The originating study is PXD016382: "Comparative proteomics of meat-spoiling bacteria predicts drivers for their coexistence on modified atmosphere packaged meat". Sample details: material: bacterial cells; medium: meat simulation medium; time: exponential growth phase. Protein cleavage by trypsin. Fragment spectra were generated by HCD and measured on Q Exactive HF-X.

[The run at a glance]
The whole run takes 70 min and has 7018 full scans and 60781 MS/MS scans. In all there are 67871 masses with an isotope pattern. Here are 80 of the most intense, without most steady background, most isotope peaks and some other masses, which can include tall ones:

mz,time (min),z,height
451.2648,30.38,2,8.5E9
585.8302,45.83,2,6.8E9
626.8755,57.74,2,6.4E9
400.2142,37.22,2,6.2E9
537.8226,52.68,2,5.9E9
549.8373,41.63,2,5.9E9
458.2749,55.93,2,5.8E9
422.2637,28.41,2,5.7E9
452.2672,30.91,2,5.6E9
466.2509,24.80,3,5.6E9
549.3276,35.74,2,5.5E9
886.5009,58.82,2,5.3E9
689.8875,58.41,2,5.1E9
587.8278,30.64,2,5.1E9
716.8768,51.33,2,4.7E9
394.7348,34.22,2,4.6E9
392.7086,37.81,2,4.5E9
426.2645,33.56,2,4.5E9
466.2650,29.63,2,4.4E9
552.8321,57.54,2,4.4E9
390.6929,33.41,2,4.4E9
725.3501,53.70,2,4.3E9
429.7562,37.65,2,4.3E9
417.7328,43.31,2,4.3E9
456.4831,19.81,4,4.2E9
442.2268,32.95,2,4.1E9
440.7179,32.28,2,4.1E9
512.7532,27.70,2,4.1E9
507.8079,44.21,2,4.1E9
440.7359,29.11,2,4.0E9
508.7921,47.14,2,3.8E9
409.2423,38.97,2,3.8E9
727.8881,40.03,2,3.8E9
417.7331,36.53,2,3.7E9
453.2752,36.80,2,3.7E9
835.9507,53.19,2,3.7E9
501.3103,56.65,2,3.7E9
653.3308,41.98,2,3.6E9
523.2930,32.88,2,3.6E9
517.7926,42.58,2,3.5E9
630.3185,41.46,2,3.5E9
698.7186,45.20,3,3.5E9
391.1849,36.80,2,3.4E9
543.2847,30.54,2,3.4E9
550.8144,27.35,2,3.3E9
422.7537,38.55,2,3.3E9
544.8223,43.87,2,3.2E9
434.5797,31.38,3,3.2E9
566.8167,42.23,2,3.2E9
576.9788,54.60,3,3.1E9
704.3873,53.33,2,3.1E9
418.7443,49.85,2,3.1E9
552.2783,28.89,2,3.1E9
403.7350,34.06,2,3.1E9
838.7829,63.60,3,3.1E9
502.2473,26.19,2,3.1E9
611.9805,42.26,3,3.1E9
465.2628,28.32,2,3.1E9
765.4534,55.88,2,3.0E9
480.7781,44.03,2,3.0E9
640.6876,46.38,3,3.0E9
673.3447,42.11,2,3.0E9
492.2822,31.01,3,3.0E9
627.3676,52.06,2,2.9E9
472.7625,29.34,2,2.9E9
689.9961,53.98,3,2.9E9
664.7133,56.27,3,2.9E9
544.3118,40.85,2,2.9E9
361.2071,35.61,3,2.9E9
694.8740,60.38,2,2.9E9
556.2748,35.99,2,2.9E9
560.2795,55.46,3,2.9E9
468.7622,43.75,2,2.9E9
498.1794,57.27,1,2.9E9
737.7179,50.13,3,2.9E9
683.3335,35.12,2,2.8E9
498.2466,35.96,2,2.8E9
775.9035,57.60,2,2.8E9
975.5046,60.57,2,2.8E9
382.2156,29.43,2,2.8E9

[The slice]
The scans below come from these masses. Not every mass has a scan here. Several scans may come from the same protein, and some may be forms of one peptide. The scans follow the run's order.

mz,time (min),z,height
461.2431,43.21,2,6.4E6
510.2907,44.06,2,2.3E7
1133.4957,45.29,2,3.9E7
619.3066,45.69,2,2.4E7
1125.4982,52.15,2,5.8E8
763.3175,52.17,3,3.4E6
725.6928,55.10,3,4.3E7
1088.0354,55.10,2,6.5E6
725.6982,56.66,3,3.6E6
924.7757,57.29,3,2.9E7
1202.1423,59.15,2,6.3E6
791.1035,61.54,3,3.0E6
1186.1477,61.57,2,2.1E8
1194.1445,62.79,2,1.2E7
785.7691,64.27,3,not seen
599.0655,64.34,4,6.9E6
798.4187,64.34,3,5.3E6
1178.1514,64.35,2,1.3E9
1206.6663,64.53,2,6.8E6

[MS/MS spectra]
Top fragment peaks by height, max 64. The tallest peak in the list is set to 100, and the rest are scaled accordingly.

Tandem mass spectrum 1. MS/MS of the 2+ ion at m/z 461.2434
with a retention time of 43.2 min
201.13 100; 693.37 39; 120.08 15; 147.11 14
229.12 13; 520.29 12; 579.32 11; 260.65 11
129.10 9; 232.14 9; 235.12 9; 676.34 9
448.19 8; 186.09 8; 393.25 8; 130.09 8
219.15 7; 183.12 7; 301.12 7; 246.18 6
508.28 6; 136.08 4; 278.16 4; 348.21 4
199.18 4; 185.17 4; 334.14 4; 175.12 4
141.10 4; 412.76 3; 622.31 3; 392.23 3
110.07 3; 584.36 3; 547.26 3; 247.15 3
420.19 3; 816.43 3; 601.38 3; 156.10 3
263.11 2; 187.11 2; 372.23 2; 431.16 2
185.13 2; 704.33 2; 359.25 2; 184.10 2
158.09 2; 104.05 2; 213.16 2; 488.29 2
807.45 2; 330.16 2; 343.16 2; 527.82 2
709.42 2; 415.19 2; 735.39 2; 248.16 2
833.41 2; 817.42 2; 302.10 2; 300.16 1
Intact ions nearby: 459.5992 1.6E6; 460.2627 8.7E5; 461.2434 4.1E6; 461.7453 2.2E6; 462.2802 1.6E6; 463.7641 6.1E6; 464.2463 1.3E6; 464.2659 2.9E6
Fragment annotation: 147.11 = y1; 246.18 = y2; 393.25 = y3; 508.28 = y4; 579.32 = y5; 693.37 = y6; 229.12 = b2; 343.16 = b3; 129.10 = y1-H2O; 130.09 = y1-NH3; 676.34 = y6-NH3; 201.13 = a2; 158.09 = int NA-CO; 186.09 = int NA; 219.15 = int FV-CO; 247.15 = int FV; 263.11 = int DF; 301.12 = int NAD; 334.14 = int ADF; 448.19 = int NADF; 120.08 = Imm-F
Rank 1: DLNADFVK, 99%

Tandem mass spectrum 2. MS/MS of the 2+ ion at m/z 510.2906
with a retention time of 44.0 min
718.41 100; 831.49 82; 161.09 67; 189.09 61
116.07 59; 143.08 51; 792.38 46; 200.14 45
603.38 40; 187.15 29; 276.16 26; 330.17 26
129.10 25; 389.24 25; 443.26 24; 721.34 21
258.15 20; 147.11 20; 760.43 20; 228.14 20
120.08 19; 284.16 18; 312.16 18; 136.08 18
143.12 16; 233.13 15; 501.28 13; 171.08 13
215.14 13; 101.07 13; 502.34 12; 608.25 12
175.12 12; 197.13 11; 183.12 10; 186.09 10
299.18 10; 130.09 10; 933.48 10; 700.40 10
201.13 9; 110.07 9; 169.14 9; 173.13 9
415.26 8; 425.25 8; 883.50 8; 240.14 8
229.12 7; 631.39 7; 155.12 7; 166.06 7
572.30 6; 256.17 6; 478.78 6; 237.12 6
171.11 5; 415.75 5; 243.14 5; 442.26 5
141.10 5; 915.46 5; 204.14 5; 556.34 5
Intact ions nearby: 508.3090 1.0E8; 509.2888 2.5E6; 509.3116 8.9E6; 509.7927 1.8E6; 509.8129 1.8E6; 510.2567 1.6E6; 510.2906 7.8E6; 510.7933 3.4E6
Fragment annotation: 147.11 = y1; 276.16 = y2; 389.24 = y3; 502.34 = y4; 603.38 = y5; 718.41 = y6; 831.49 = y7; 189.09 = b2; 129.10 = y1-H2O; 130.09 = y1-NH3; 258.15 = y2-H2O; 700.40 = y6-H2O; 171.08 = b2-H2O; 284.16 = b3-H2O; 161.09 = a2; 501.28 = precursor-H2O++; 187.15 = int TI-CO; 197.13 = int TI-H2O; 201.13 = int ID-CO; 215.14 = int TI; 229.12 = int ID; 243.14 = int IE; 312.16 = int TID-H2O; 330.17 = int TID; 443.26 = int IDTL
Rank 1: STIDTLIEK, 99%

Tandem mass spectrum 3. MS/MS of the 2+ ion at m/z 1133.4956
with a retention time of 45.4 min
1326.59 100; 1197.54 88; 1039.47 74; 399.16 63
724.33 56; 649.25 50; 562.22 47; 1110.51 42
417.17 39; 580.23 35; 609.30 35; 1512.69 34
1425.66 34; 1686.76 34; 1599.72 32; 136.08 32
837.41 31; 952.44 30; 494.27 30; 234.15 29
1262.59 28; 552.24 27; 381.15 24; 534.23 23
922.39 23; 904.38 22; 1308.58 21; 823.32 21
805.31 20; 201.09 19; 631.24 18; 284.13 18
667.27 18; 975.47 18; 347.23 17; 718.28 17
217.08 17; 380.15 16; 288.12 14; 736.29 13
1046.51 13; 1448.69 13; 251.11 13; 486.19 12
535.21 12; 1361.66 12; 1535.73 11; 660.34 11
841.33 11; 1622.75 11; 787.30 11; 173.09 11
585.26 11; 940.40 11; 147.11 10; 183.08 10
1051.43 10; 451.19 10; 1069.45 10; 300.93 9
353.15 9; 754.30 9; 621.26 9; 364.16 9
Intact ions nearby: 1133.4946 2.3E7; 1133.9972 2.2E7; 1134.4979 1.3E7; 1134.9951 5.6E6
Fragment annotation: 147.11 = y1; 234.15 = y2; 347.23 = y3; 494.27 = y4; 609.30 = y5; 724.33 = y6; 837.41 = y7; 952.44 = y8; 1039.47 = y9; 1110.51 = y10; 1197.54 = y11; 1326.59 = y12; 1425.66 = y13; 1512.69 = y14; 1599.72 = y15; 1686.76 = y16; 201.09 = b2; 417.17 = b4; 580.23 = b5; 667.27 = b6; 754.30 = b7; 841.33 = b8; 940.40 = b9; 1069.45 = b10; 975.47 = y9-CH4SO; 1046.51 = y10-CH4SO; 1262.59 = y12-CH4SO; 1308.58 = y12-H2O; 1361.66 = y13-CH4SO; 1448.69 = y14-CH4SO; 1535.73 = y15-CH4SO; 183.08 = b2-H2O; 284.13 = b3-H2O; 399.16 = b4-H2O; 562.22 = b5-H2O; 649.25 = b6-H2O; 736.29 = b7-H2O; 823.32 = b8-H2O; 922.39 = b9-H2O; 1051.43 = b10-H2O; 173.09 = a2; 552.24 = a5; 217.08 = int TD; 251.11 = int YS; 288.12 = int ATD; 380.15 = int TDY; 451.19 = int ATDY; 136.08 = Imm-Y
Rank 1: EATDYSSSVESASDIDDM[+15.9949]LSK, 99%

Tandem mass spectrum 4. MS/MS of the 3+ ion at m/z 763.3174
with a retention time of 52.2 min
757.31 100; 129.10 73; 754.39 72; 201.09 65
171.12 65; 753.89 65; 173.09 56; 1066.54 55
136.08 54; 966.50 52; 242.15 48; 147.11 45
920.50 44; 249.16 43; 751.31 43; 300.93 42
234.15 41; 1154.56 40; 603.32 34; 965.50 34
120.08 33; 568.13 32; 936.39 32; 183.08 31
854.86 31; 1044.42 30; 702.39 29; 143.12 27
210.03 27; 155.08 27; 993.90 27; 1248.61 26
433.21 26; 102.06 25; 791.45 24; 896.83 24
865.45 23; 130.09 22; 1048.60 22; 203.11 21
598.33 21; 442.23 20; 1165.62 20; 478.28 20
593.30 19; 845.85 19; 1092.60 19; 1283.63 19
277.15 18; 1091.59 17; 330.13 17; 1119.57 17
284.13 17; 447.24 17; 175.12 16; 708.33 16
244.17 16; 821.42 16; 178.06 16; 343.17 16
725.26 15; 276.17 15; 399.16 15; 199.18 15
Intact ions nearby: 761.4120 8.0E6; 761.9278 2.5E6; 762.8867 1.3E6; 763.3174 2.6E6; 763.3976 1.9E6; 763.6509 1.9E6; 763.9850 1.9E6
Against scan 3, this peptide measures about 21.95 Da heavier. Shared peaks include that scan's b2, y1 and y2.
Fragment annotation: 147.11 = y1; 234.15 = y2; 478.28 = y4; 593.30 = y5; 708.33 = y6; 821.42 = y7; 854.86 = y16++; 936.39 = y17++; 993.90 = y18++; 1044.42 = y19++; 201.09 = b2; 129.10 = y1-H2O; 130.09 = y1-NH3; 845.85 = y16-H2O++; 183.08 = b2-H2O; 284.13 = b3-H2O; 399.16 = b4-H2O; 102.06 = a1; 173.09 = a2; 757.31 = precursor-H2O+++; 136.08 = Imm-Y
Rank 1: EATDYSSSVESASDIDDMLSK and a calcium ion in place of two protons (+37.947 Da), position not fixed by the fragments, 90%

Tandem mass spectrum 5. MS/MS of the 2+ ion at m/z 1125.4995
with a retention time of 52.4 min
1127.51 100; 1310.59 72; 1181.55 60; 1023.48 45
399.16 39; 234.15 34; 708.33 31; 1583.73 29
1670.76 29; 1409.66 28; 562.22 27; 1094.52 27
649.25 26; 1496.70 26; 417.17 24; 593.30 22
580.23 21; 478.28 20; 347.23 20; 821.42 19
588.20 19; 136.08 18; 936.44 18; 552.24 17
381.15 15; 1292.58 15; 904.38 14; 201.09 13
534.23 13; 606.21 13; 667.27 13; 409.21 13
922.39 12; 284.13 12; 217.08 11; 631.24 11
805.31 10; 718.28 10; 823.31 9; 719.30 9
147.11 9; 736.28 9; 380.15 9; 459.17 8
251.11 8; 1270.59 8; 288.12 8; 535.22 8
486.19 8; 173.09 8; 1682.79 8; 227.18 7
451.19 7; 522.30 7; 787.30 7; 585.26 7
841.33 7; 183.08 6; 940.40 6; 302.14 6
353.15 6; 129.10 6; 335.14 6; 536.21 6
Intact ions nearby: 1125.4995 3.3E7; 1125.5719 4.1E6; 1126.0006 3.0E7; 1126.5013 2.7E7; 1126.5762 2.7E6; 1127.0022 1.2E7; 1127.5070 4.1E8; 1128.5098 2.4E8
Relative to scan 3, the neutral mass is about 15.99 Da lighter. Recurring here: that scan's b4, b5, b6, b8, b9, y1, y2 and y3. Moved by the same mass: scan 3's y4 to 478.28, y5 to 593.30, y6 to 708.33, y7 to 821.42, y8 to 936.44.
Fragment annotation: 147.11 = y1; 234.15 = y2; 347.23 = y3; 478.28 = y4; 593.30 = y5; 708.33 = y6; 821.42 = y7; 936.44 = y8; 1023.48 = y9; 1094.52 = y10; 1181.55 = y11; 1310.59 = y12; 1409.66 = y13; 1496.70 = y14; 1583.73 = y15; 1670.76 = y16; 201.09 = b2; 302.14 = b3; 417.17 = b4; 580.23 = b5; 667.27 = b6; 841.33 = b8; 940.40 = b9; 129.10 = y1-H2O; 1292.58 = y12-H2O; 183.08 = b2-H2O; 284.13 = b3-H2O; 399.16 = b4-H2O; 562.22 = b5-H2O; 649.25 = b6-H2O; 736.28 = b7-H2O; 823.31 = b8-H2O; 922.39 = b9-H2O; 173.09 = a2; 552.24 = a5; 217.08 = int TD; 251.11 = int YS; 288.12 = int ATD; 380.15 = int TDY; 451.19 = int ATDY; 136.08 = Imm-Y
Rank 1: EATDYSSSVESASDIDDMLSK, 99%

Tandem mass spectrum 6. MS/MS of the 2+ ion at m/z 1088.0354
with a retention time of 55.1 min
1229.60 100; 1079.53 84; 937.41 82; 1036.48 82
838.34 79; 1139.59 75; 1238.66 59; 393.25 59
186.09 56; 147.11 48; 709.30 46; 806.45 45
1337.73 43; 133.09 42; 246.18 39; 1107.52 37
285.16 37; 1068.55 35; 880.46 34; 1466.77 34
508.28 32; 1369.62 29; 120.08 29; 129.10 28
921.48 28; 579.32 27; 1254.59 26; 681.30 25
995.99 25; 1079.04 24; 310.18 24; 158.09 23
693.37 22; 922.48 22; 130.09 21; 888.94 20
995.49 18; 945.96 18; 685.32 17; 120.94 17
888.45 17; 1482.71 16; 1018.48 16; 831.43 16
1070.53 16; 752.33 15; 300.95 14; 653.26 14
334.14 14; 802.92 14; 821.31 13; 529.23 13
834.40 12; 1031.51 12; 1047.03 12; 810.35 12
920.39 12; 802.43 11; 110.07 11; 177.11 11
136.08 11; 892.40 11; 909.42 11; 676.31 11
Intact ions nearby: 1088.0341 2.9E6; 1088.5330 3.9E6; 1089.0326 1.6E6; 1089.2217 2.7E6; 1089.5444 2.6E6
Compared with scan 1, this peptide measures about 1253.58 Da heavier. The peaks in common include that scan's y1, y2, y3, y4, y5 and y6. Moved by the same mass: that scan's b2 to 1482.71 (b14 here).
Fragment annotation: 147.11 = y1; 246.18 = y2; 393.25 = y3; 508.28 = y4; 579.32 = y5; 693.37 = y6; 806.45 = y7; 921.48 = y8; 1068.55 = y9; 1139.59 = y10; 1238.66 = y11; 1337.73 = y12; 1466.77 = y13; 802.43 = y14++; 888.45 = y16++; 945.96 = y17++; 995.49 = y18++; 186.09 = b2; 285.16 = b3; 709.30 = b7; 838.34 = b8; 937.41 = b9; 1036.48 = b10; 1107.52 = b11; 1254.59 = b12; 1369.62 = b13; 685.32 = b13++; 1482.71 = b14; 834.40 = b16++; 129.10 = y1-H2O; 130.09 = y1-NH3; 821.31 = b8-NH3; 920.39 = b9-NH3; 1018.48 = b10-H2O; 676.31 = b13-H2O++; 158.09 = a2; 681.30 = a7; 810.35 = a8; 909.42 = a9; 1079.53 = precursor-NH3++; 334.14 = int AFD; 110.07 = Imm-H; 120.08 = Imm-F; 995.99 = y18++ 13C
Rank 1: NAVDN[+0.9840]GHEVVAFDLNADFVK, 90%

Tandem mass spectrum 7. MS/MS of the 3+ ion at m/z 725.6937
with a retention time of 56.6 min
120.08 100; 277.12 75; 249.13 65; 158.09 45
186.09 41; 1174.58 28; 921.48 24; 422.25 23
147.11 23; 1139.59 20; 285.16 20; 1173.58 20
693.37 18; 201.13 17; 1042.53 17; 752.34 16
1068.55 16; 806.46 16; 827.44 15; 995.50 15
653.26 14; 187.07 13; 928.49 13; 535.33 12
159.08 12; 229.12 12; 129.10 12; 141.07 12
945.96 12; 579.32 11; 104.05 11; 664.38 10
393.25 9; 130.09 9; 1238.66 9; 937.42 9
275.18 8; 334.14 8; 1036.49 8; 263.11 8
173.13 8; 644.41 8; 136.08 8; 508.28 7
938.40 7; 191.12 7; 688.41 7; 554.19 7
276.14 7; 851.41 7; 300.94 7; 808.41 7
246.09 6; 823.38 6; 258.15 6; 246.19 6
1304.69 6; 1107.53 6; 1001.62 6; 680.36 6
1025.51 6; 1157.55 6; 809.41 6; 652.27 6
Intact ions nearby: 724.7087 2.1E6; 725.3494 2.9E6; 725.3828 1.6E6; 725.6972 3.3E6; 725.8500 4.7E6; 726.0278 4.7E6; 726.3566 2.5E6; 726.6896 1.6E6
The same neutral mass as scan 6, in a different charge state, but 2 min later. Recurring here: that scan's y6, y7, y8, y9, y10, y11, y17++ and y18++.
Fragment annotation: 147.11 = y1; 246.19 = y2; 393.25 = y3; 508.28 = y4; 579.32 = y5; 693.37 = y6; 806.46 = y7; 921.48 = y8; 1068.55 = y9; 1139.59 = y10; 1238.66 = y11; 945.96 = y17++; 995.50 = y18++; 186.09 = b2; 285.16 = b3; 937.42 = b9; 1036.49 = b10; 1107.53 = b11; 129.10 = y1-H2O; 130.09 = y1-NH3; 158.09 = a2; 159.08 = int AD-CO; 187.07 = int AD; 201.13 = int EV-CO; 229.12 = int EV; 263.11 = int FD; 334.14 = int AFD; 120.08 = Imm-F
Rank 1: NAVDN[+0.9840]GHEVVAFDLNADFVK, 90%

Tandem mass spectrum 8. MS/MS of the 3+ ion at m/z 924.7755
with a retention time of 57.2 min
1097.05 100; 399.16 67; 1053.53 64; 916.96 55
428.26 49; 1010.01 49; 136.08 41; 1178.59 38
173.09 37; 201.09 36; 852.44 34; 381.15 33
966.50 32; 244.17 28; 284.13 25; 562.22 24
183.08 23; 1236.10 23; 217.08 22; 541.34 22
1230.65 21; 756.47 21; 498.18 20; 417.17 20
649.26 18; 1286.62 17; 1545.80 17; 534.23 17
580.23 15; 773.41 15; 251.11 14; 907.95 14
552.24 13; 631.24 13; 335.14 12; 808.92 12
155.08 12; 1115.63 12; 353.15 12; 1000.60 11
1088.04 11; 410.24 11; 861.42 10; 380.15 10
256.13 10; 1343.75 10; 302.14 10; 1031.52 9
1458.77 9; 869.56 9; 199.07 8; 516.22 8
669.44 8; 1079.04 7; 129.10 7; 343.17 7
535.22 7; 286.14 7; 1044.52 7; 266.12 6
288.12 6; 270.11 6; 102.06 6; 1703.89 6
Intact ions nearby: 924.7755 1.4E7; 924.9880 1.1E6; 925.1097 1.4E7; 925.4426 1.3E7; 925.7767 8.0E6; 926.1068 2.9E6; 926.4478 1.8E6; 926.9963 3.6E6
Compared with scan 5, this peptide measures about 522.32 Da heavier. Recurring here: scan 5's b2, b3, b4 and b5. Moved by the same mass: that scan's y1 to 669.44 (y6 here), y2 to 756.47 (y7 here), y3 to 869.56 (y8 here), y4 to 1000.60 (y9 here), y5 to 1115.63 (y10 here).
Fragment annotation: 244.17 = y2; 428.26 = y4; 541.34 = y5; 669.44 = y6; 756.47 = y7; 869.56 = y8; 1000.60 = y9; 1115.63 = y10; 1230.65 = y11; 1343.75 = y12; 1458.77 = y13; 1545.80 = y14; 773.41 = y14++; 808.92 = y15++; 852.44 = y16++; 916.96 = y17++; 966.50 = y18++; 1010.01 = y19++; 1053.53 = y20++; 1097.05 = y21++; 1178.59 = y22++; 1236.10 = y23++; 1286.62 = y24++; 201.09 = b2; 302.14 = b3; 417.17 = b4; 580.23 = b5; 129.10 = y1-H2O; 410.24 = y4-H2O; 907.95 = y17-H2O++; 1044.52 = y20-H2O++; 1088.04 = y21-H2O++; 183.08 = b2-H2O; 284.13 = b3-H2O; 399.16 = b4-H2O; 562.22 = b5-H2O; 649.26 = b6-H2O; 102.06 = a1; 173.09 = a2; 552.24 = a5; 199.07 = int TD-H2O; 217.08 = int TD; 251.11 = int YS; 270.11 = int ATD-H2O; 288.12 = int ATD; 380.15 = int TDY; 136.08 = Imm-Y
Rank 1: EATDYSSSVESASDIDDMLSKLPSPK, 99%

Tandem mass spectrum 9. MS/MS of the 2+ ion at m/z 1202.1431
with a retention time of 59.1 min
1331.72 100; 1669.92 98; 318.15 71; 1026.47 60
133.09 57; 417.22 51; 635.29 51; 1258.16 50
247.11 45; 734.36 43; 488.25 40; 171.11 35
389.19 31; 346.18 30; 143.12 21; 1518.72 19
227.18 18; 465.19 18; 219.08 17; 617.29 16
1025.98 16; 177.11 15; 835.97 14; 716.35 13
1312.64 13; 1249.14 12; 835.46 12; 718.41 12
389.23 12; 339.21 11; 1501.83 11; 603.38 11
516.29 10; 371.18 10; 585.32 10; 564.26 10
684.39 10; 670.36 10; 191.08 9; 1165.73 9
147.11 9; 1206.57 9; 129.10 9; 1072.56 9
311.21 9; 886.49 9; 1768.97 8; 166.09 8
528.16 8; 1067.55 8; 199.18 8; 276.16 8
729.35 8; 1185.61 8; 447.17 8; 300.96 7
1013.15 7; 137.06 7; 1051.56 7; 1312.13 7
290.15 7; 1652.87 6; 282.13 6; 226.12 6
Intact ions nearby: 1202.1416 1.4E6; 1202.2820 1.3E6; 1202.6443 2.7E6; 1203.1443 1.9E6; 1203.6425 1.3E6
Against scan 2, the neutral mass is about 1383.70 Da heavier. Recurring here: that scan's y1, y2, y5 and y6.
Fragment annotation: 147.11 = y1; 276.16 = y2; 603.38 = y5; 718.41 = y6; 1331.72 = y12; 1501.83 = y14; 1669.92 = y16; 835.46 = y16++; 171.11 = b2; 389.19 = b3; 488.25 = b4; 635.29 = b5; 734.36 = b6; 1072.56 = b10; 129.10 = y1-H2O; 371.18 = b3-H2O; 617.29 = b5-H2O; 716.35 = b6-H2O; 143.12 = a2; 199.18 = int LI-CO; 226.12 = int PAG; 227.18 = int LI; 247.11 = int VM[+15.9949]; 290.15 = int VW[+31.9898]-CO; 318.15 = int VW[+31.9898]; 339.21 = int PAGI; 346.18 = int VM[+15.9949]V; 417.22 = int VW[+31.9898]V; 465.19 = int W[+31.9898]VM[+15.9949]; 564.26 = int VW[+31.9898]VM[+15.9949]; 835.97 = y16++ 13C
Rank 1: AVW[+31.9898]VM[+15.9949]VPAGIPTNSTIDTLIEK, 90%

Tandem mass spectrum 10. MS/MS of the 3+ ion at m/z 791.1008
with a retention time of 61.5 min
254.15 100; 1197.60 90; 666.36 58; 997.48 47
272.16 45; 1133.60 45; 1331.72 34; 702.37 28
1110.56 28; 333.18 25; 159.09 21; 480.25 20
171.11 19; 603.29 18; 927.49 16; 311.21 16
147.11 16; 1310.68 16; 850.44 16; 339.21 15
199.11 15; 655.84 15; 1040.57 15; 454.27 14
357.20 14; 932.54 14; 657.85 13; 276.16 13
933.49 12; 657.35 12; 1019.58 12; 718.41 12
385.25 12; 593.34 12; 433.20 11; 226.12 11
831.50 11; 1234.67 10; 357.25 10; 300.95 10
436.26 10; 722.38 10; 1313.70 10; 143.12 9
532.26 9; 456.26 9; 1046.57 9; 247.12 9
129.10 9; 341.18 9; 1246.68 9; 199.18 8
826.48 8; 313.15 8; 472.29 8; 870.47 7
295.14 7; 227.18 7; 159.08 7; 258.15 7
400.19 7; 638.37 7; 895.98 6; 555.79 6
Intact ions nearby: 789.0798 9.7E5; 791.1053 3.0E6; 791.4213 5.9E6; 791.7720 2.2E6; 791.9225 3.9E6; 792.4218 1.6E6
Against scan 9, this peptide measures about 31.99 Da lighter. The peaks in common include scan 9's b2, y1, y2, y6 and y12. Shifted by that mass: scan 9's b3 to 357.20, b4 to 456.26, b6 to 702.37, b10 to 1040.57.
Fragment annotation: 147.11 = y1; 276.16 = y2; 718.41 = y6; 831.50 = y7; 932.54 = y8; 1019.58 = y9; 1133.60 = y10; 1234.67 = y11; 1331.72 = y12; 666.36 = y12++; 171.11 = b2; 357.20 = b3; 456.26 = b4; 702.37 = b6; 870.47 = b8; 927.49 = b9; 1040.57 = b10; 129.10 = y1-H2O; 258.15 = y2-H2O; 1313.70 = y12-H2O; 657.35 = y12-H2O++; 657.85 = y12-NH3++; 143.12 = a2; 226.12 = int PAG; 295.14 = int PTN-H2O; 313.15 = int PTN; 339.21 = int PAGI; 400.19 = int PTNS; 433.20 = int WVM[+15.9949]; 436.26 = int PAGIP; 532.26 = int VWVM[+15.9949]; 159.09 = Imm-W
Rank 1: AVWVM[+15.9949]VPAGIPTNSTIDTLIEK, 99%
Probable co-eluting peptide: GTLLSIM[+15.9949]QELFGEK, 2+, precursor 791.43. Ions: 159.08 = b2; 272.16 = b3; 333.18 = y3; 385.25 = b4; 472.29 = b5; 480.25 = y4; 593.34 = y5; 722.38 = y6; 850.44 = y7; 997.48 = y8; 1110.56 = y9; 1197.60 = y10; 1310.68 = y11

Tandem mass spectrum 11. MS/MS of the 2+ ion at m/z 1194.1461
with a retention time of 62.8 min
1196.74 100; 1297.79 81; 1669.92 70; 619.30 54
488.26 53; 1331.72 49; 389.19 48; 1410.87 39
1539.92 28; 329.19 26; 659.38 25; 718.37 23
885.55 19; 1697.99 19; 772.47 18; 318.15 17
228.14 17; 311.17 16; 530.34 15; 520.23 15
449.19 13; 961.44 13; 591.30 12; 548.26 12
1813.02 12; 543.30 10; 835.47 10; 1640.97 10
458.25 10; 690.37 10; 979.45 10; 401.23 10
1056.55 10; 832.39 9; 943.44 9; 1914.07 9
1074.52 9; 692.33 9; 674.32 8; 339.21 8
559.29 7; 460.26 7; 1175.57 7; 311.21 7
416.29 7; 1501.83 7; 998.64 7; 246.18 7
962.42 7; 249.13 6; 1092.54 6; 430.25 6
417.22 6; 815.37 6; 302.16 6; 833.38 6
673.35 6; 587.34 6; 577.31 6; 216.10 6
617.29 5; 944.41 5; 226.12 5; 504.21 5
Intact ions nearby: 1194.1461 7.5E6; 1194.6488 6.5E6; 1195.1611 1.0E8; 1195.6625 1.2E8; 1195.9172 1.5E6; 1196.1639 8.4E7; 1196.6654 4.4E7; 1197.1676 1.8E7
Fragment annotation: 1331.72 = y12; 1501.83 = y14; 1669.92 = y16; 835.47 = y16++; 389.19 = b3; 488.26 = b4; 619.30 = b5; 718.37 = b6; 460.26 = a4; 591.30 = a5; 690.37 = a6; 226.12 = int PAG; 339.21 = int PAGI; 417.22 = int VW[+31.9898]V; 449.19 = int W[+31.9898]VM; 548.26 = int VW[+31.9898]VM
Rank 1: AVW[+31.9898]VMVPAGIPTNSTIDTLIEK, 40%

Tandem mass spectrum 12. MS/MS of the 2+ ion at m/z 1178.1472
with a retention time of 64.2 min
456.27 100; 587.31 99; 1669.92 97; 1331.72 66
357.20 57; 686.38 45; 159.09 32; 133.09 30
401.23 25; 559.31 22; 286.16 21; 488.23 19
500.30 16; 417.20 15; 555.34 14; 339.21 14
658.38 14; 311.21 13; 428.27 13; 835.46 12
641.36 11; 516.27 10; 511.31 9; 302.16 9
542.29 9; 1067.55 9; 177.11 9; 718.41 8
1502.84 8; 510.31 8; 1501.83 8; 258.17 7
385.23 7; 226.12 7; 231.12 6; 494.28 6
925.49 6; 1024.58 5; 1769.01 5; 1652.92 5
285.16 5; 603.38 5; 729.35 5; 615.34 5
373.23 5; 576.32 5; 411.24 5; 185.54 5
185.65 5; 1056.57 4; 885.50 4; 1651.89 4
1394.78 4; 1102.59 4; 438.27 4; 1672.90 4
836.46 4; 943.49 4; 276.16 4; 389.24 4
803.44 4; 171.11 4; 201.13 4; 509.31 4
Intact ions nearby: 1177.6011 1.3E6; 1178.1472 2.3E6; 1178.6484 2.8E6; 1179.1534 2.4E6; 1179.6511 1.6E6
Compared with scan 10, the neutral mass is about 16.00 Da lighter. Shared peaks include that scan's b2, b3, b4, y2, y6 and y12. Shifted by that mass: scan 10's b6 to 686.38, b10 to 1024.58.
Fragment annotation: 276.16 = y2; 389.24 = y3; 603.38 = y5; 718.41 = y6; 1331.72 = y12; 1501.83 = y14; 1669.92 = y16; 835.46 = y16++; 171.11 = b2; 357.20 = b3; 456.27 = b4; 587.31 = b5; 686.38 = b6; 1024.58 = b10; 836.46 = b8-H2O; 428.27 = a4; 559.31 = a5; 658.38 = a6; 226.12 = int PAG; 231.12 = int VM; 258.17 = int VW-CO; 286.16 = int VW; 339.21 = int PAGI; 385.23 = int VWV; 417.20 = int WVM; 516.27 = int VWVM; 159.09 = Imm-W; 1502.84 = y14 13C
Rank 1: AVWVMVPAGIPTNSTIDTLIEK, 90%

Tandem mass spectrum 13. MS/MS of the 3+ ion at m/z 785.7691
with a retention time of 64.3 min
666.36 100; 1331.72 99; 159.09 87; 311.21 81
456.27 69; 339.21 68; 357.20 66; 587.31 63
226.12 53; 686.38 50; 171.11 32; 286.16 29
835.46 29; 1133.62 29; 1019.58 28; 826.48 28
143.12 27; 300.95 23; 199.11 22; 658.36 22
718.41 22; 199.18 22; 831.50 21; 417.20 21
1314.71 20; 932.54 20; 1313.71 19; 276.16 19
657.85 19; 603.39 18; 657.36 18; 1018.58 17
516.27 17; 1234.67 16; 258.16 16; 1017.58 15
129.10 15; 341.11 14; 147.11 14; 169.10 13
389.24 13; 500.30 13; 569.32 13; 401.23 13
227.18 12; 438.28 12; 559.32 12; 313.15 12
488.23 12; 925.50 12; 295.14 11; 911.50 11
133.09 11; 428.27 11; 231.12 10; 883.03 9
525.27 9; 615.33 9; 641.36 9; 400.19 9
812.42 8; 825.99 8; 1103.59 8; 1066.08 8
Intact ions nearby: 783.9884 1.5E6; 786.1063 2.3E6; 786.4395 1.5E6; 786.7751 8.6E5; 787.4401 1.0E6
Same neutral mass as scan 12, at another charge and at about the same time. Shared peaks include that scan's b4, b5, b6, y2, y3, y6, y12 and y16++.
Fragment annotation: 147.11 = y1; 276.16 = y2; 389.24 = y3; 718.41 = y6; 831.50 = y7; 932.54 = y8; 1019.58 = y9; 1133.62 = y10; 1234.67 = y11; 1331.72 = y12; 666.36 = y12++; 835.46 = y16++; 171.11 = b2; 357.20 = b3; 456.27 = b4; 587.31 = b5; 686.38 = b6; 911.50 = b9; 129.10 = y1-H2O; 1313.71 = y12-H2O; 657.36 = y12-H2O++; 657.85 = y12-NH3++; 143.12 = a2; 428.27 = a4; 559.32 = a5; 169.10 = int PA; 199.11 = int PT; 199.18 = int LI-CO; 226.12 = int PAG; 227.18 = int LI; 231.12 = int VM; 258.16 = int VW-CO; 286.16 = int VW; 295.14 = int PTN-H2O; 313.15 = int PTN; 339.21 = int PAGI; 400.19 = int PTNS; 417.20 = int WVM; 516.27 = int VWVM; 159.09 = Imm-W; 658.36 = y12-NH3++ 13C; 1314.71 = y12-H2O 13C
Rank 1: AVWVMVPAGIPTNSTIDTLIEK, 99%

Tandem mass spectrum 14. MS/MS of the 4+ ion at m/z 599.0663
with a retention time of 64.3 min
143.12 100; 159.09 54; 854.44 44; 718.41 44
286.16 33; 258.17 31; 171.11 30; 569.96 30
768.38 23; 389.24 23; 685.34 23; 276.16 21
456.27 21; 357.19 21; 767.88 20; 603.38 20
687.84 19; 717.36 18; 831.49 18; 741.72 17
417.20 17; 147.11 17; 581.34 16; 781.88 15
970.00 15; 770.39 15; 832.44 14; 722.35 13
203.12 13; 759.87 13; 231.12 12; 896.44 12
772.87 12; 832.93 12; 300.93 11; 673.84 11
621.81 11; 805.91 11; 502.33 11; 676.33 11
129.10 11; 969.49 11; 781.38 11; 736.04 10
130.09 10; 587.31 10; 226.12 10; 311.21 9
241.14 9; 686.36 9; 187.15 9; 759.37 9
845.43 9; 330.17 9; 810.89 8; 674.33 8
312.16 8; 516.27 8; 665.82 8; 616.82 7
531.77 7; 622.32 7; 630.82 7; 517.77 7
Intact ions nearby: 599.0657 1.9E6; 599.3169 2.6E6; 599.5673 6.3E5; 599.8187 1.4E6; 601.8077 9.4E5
Fragment annotation: no assignments
Rank 1: unknown

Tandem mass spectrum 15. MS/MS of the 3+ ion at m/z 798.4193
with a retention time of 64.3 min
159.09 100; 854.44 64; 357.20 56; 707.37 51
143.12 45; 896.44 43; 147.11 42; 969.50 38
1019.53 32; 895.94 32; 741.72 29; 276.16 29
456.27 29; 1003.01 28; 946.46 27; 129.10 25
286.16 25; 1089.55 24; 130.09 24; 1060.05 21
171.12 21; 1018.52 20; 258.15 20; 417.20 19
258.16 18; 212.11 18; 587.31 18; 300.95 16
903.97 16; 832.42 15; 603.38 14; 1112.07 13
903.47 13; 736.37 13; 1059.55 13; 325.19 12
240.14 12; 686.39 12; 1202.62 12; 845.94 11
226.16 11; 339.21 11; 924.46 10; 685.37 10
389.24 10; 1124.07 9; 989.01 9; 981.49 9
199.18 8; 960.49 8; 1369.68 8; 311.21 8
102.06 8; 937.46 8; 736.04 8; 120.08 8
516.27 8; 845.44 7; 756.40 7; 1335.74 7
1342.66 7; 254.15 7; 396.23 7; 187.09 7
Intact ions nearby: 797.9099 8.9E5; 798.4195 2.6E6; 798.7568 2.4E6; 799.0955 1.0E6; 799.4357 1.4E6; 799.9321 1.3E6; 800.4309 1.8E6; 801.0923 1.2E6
Fragment annotation: 147.11 = y1; 276.16 = y2; 389.24 = y3; 603.38 = y5; 1369.68 = y12; 854.44 = y16++; 903.97 = y17++; 969.50 = y18++; 1112.07 = y20++; 741.72 = y20+++; 171.12 = b2; 357.20 = b3; 456.27 = b4; 587.31 = b5; 129.10 = y1-H2O; 130.09 = y1-NH3; 258.15 = y2-H2O; 845.44 = y16-H2O++; 960.49 = y18-H2O++; 143.12 = a2; 258.16 = int VW-CO; 286.16 = int VW; 325.19 = int VPAG; 339.21 = int PAGI; 417.20 = int WVM; 516.27 = int VWVM; 102.06 = Imm-E; 159.09 = Imm-W; 845.94 = y16-H2O++ 13C
Rank 1: AVWVMVPAGIPTNSTIDTLIEK, carrying a calcium ion in place of two protons (+37.947 Da) at an undetermined site, 40%

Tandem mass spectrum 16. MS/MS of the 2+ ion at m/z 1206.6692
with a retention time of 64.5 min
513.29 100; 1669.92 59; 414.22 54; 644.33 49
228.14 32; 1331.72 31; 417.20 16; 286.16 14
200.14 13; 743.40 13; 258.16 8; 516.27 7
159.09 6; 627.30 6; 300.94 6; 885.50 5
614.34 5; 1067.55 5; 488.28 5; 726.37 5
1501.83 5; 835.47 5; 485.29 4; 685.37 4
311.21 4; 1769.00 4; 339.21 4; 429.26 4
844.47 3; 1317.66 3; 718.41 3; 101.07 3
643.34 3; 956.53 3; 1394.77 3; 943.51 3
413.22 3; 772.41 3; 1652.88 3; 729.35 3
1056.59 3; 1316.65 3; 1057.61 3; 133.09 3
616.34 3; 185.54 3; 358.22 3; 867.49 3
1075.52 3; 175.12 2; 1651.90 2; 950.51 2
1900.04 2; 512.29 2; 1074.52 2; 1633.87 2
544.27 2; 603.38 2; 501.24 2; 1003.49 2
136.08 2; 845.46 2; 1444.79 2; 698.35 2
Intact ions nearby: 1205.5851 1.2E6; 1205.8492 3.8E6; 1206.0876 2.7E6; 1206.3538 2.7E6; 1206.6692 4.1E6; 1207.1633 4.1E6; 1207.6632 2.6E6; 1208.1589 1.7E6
Fragment annotation: 603.38 = y5; 718.41 = y6; 1331.72 = y12; 1501.83 = y14; 1669.92 = y16; 835.47 = y16++; 1769.00 = y17; 1900.04 = y18; 228.14 = b2; 414.22 = b3; 513.29 = b4; 644.33 = b5; 743.40 = b6; 101.07 = a1; 200.14 = a2; 485.29 = a4; 616.34 = a5; 258.16 = int VW-CO; 286.16 = int VW; 339.21 = int PAGI; 417.20 = int WVM; 516.27 = int VWVM; 159.09 = Imm-W
Rank 1: [+57.0215]-AVWVMVPAGIPTNSTIDTLIEK, 40%

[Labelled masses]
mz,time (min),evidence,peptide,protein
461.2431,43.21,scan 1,DLNADFVK,gnd
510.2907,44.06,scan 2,STIDTLIEK,gnd
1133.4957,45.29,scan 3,EATDYSSSVESASDIDDM[+15.9949]LSK,gnd
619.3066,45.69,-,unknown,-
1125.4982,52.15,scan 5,EATDYSSSVESASDIDDMLSK,gnd
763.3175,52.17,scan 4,EATDYSSSVESASDIDDMLSK with a calcium ion in place of two protons (+37.947 Da); the site is not settled,gnd
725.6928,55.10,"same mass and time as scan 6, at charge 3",NAVDN[+0.9840]GHEVVAFDLNADFVK,gnd
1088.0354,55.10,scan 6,NAVDN[+0.9840]GHEVVAFDLNADFVK,gnd
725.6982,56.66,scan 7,NAVDN[+0.9840]GHEVVAFDLNADFVK,gnd
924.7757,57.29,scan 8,EATDYSSSVESASDIDDMLSKLPSPK,gnd
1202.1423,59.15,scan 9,AVW[+31.9898]VM[+15.9949]VPAGIPTNSTIDTLIEK,gnd
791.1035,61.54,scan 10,AVWVM[+15.9949]VPAGIPTNSTIDTLIEK,gnd
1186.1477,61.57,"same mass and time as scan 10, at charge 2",AVWVM[+15.9949]VPAGIPTNSTIDTLIEK,gnd
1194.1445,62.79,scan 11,AVW[+31.9898]VMVPAGIPTNSTIDTLIEK (only a guess),"gnd, if the peptide is right"
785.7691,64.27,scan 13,AVWVMVPAGIPTNSTIDTLIEK,gnd
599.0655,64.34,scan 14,unknown,-
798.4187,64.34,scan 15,"AVWVMVPAGIPTNSTIDTLIEK, carrying a calcium ion in place of two protons (+37.947 Da) at an undetermined site (only a guess)","gnd, if the peptide is right"
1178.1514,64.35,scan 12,AVWVMVPAGIPTNSTIDTLIEK,gnd
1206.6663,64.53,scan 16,[+57.0215]-AVWVMVPAGIPTNSTIDTLIEK (only a guess),"gnd, if the peptide is right"

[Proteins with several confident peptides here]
- Scans 1, 2, 3, 4, 5, 6, 7, 8, 9, 10, 12 and 13: 6 peptides of Decarboxylating 6-phosphogluconate dehydrogenase (gnd, A0AB35G114). These scans cover residues 18-85 of its 302 residues. Scans 11, 15 and 16 may belong here too.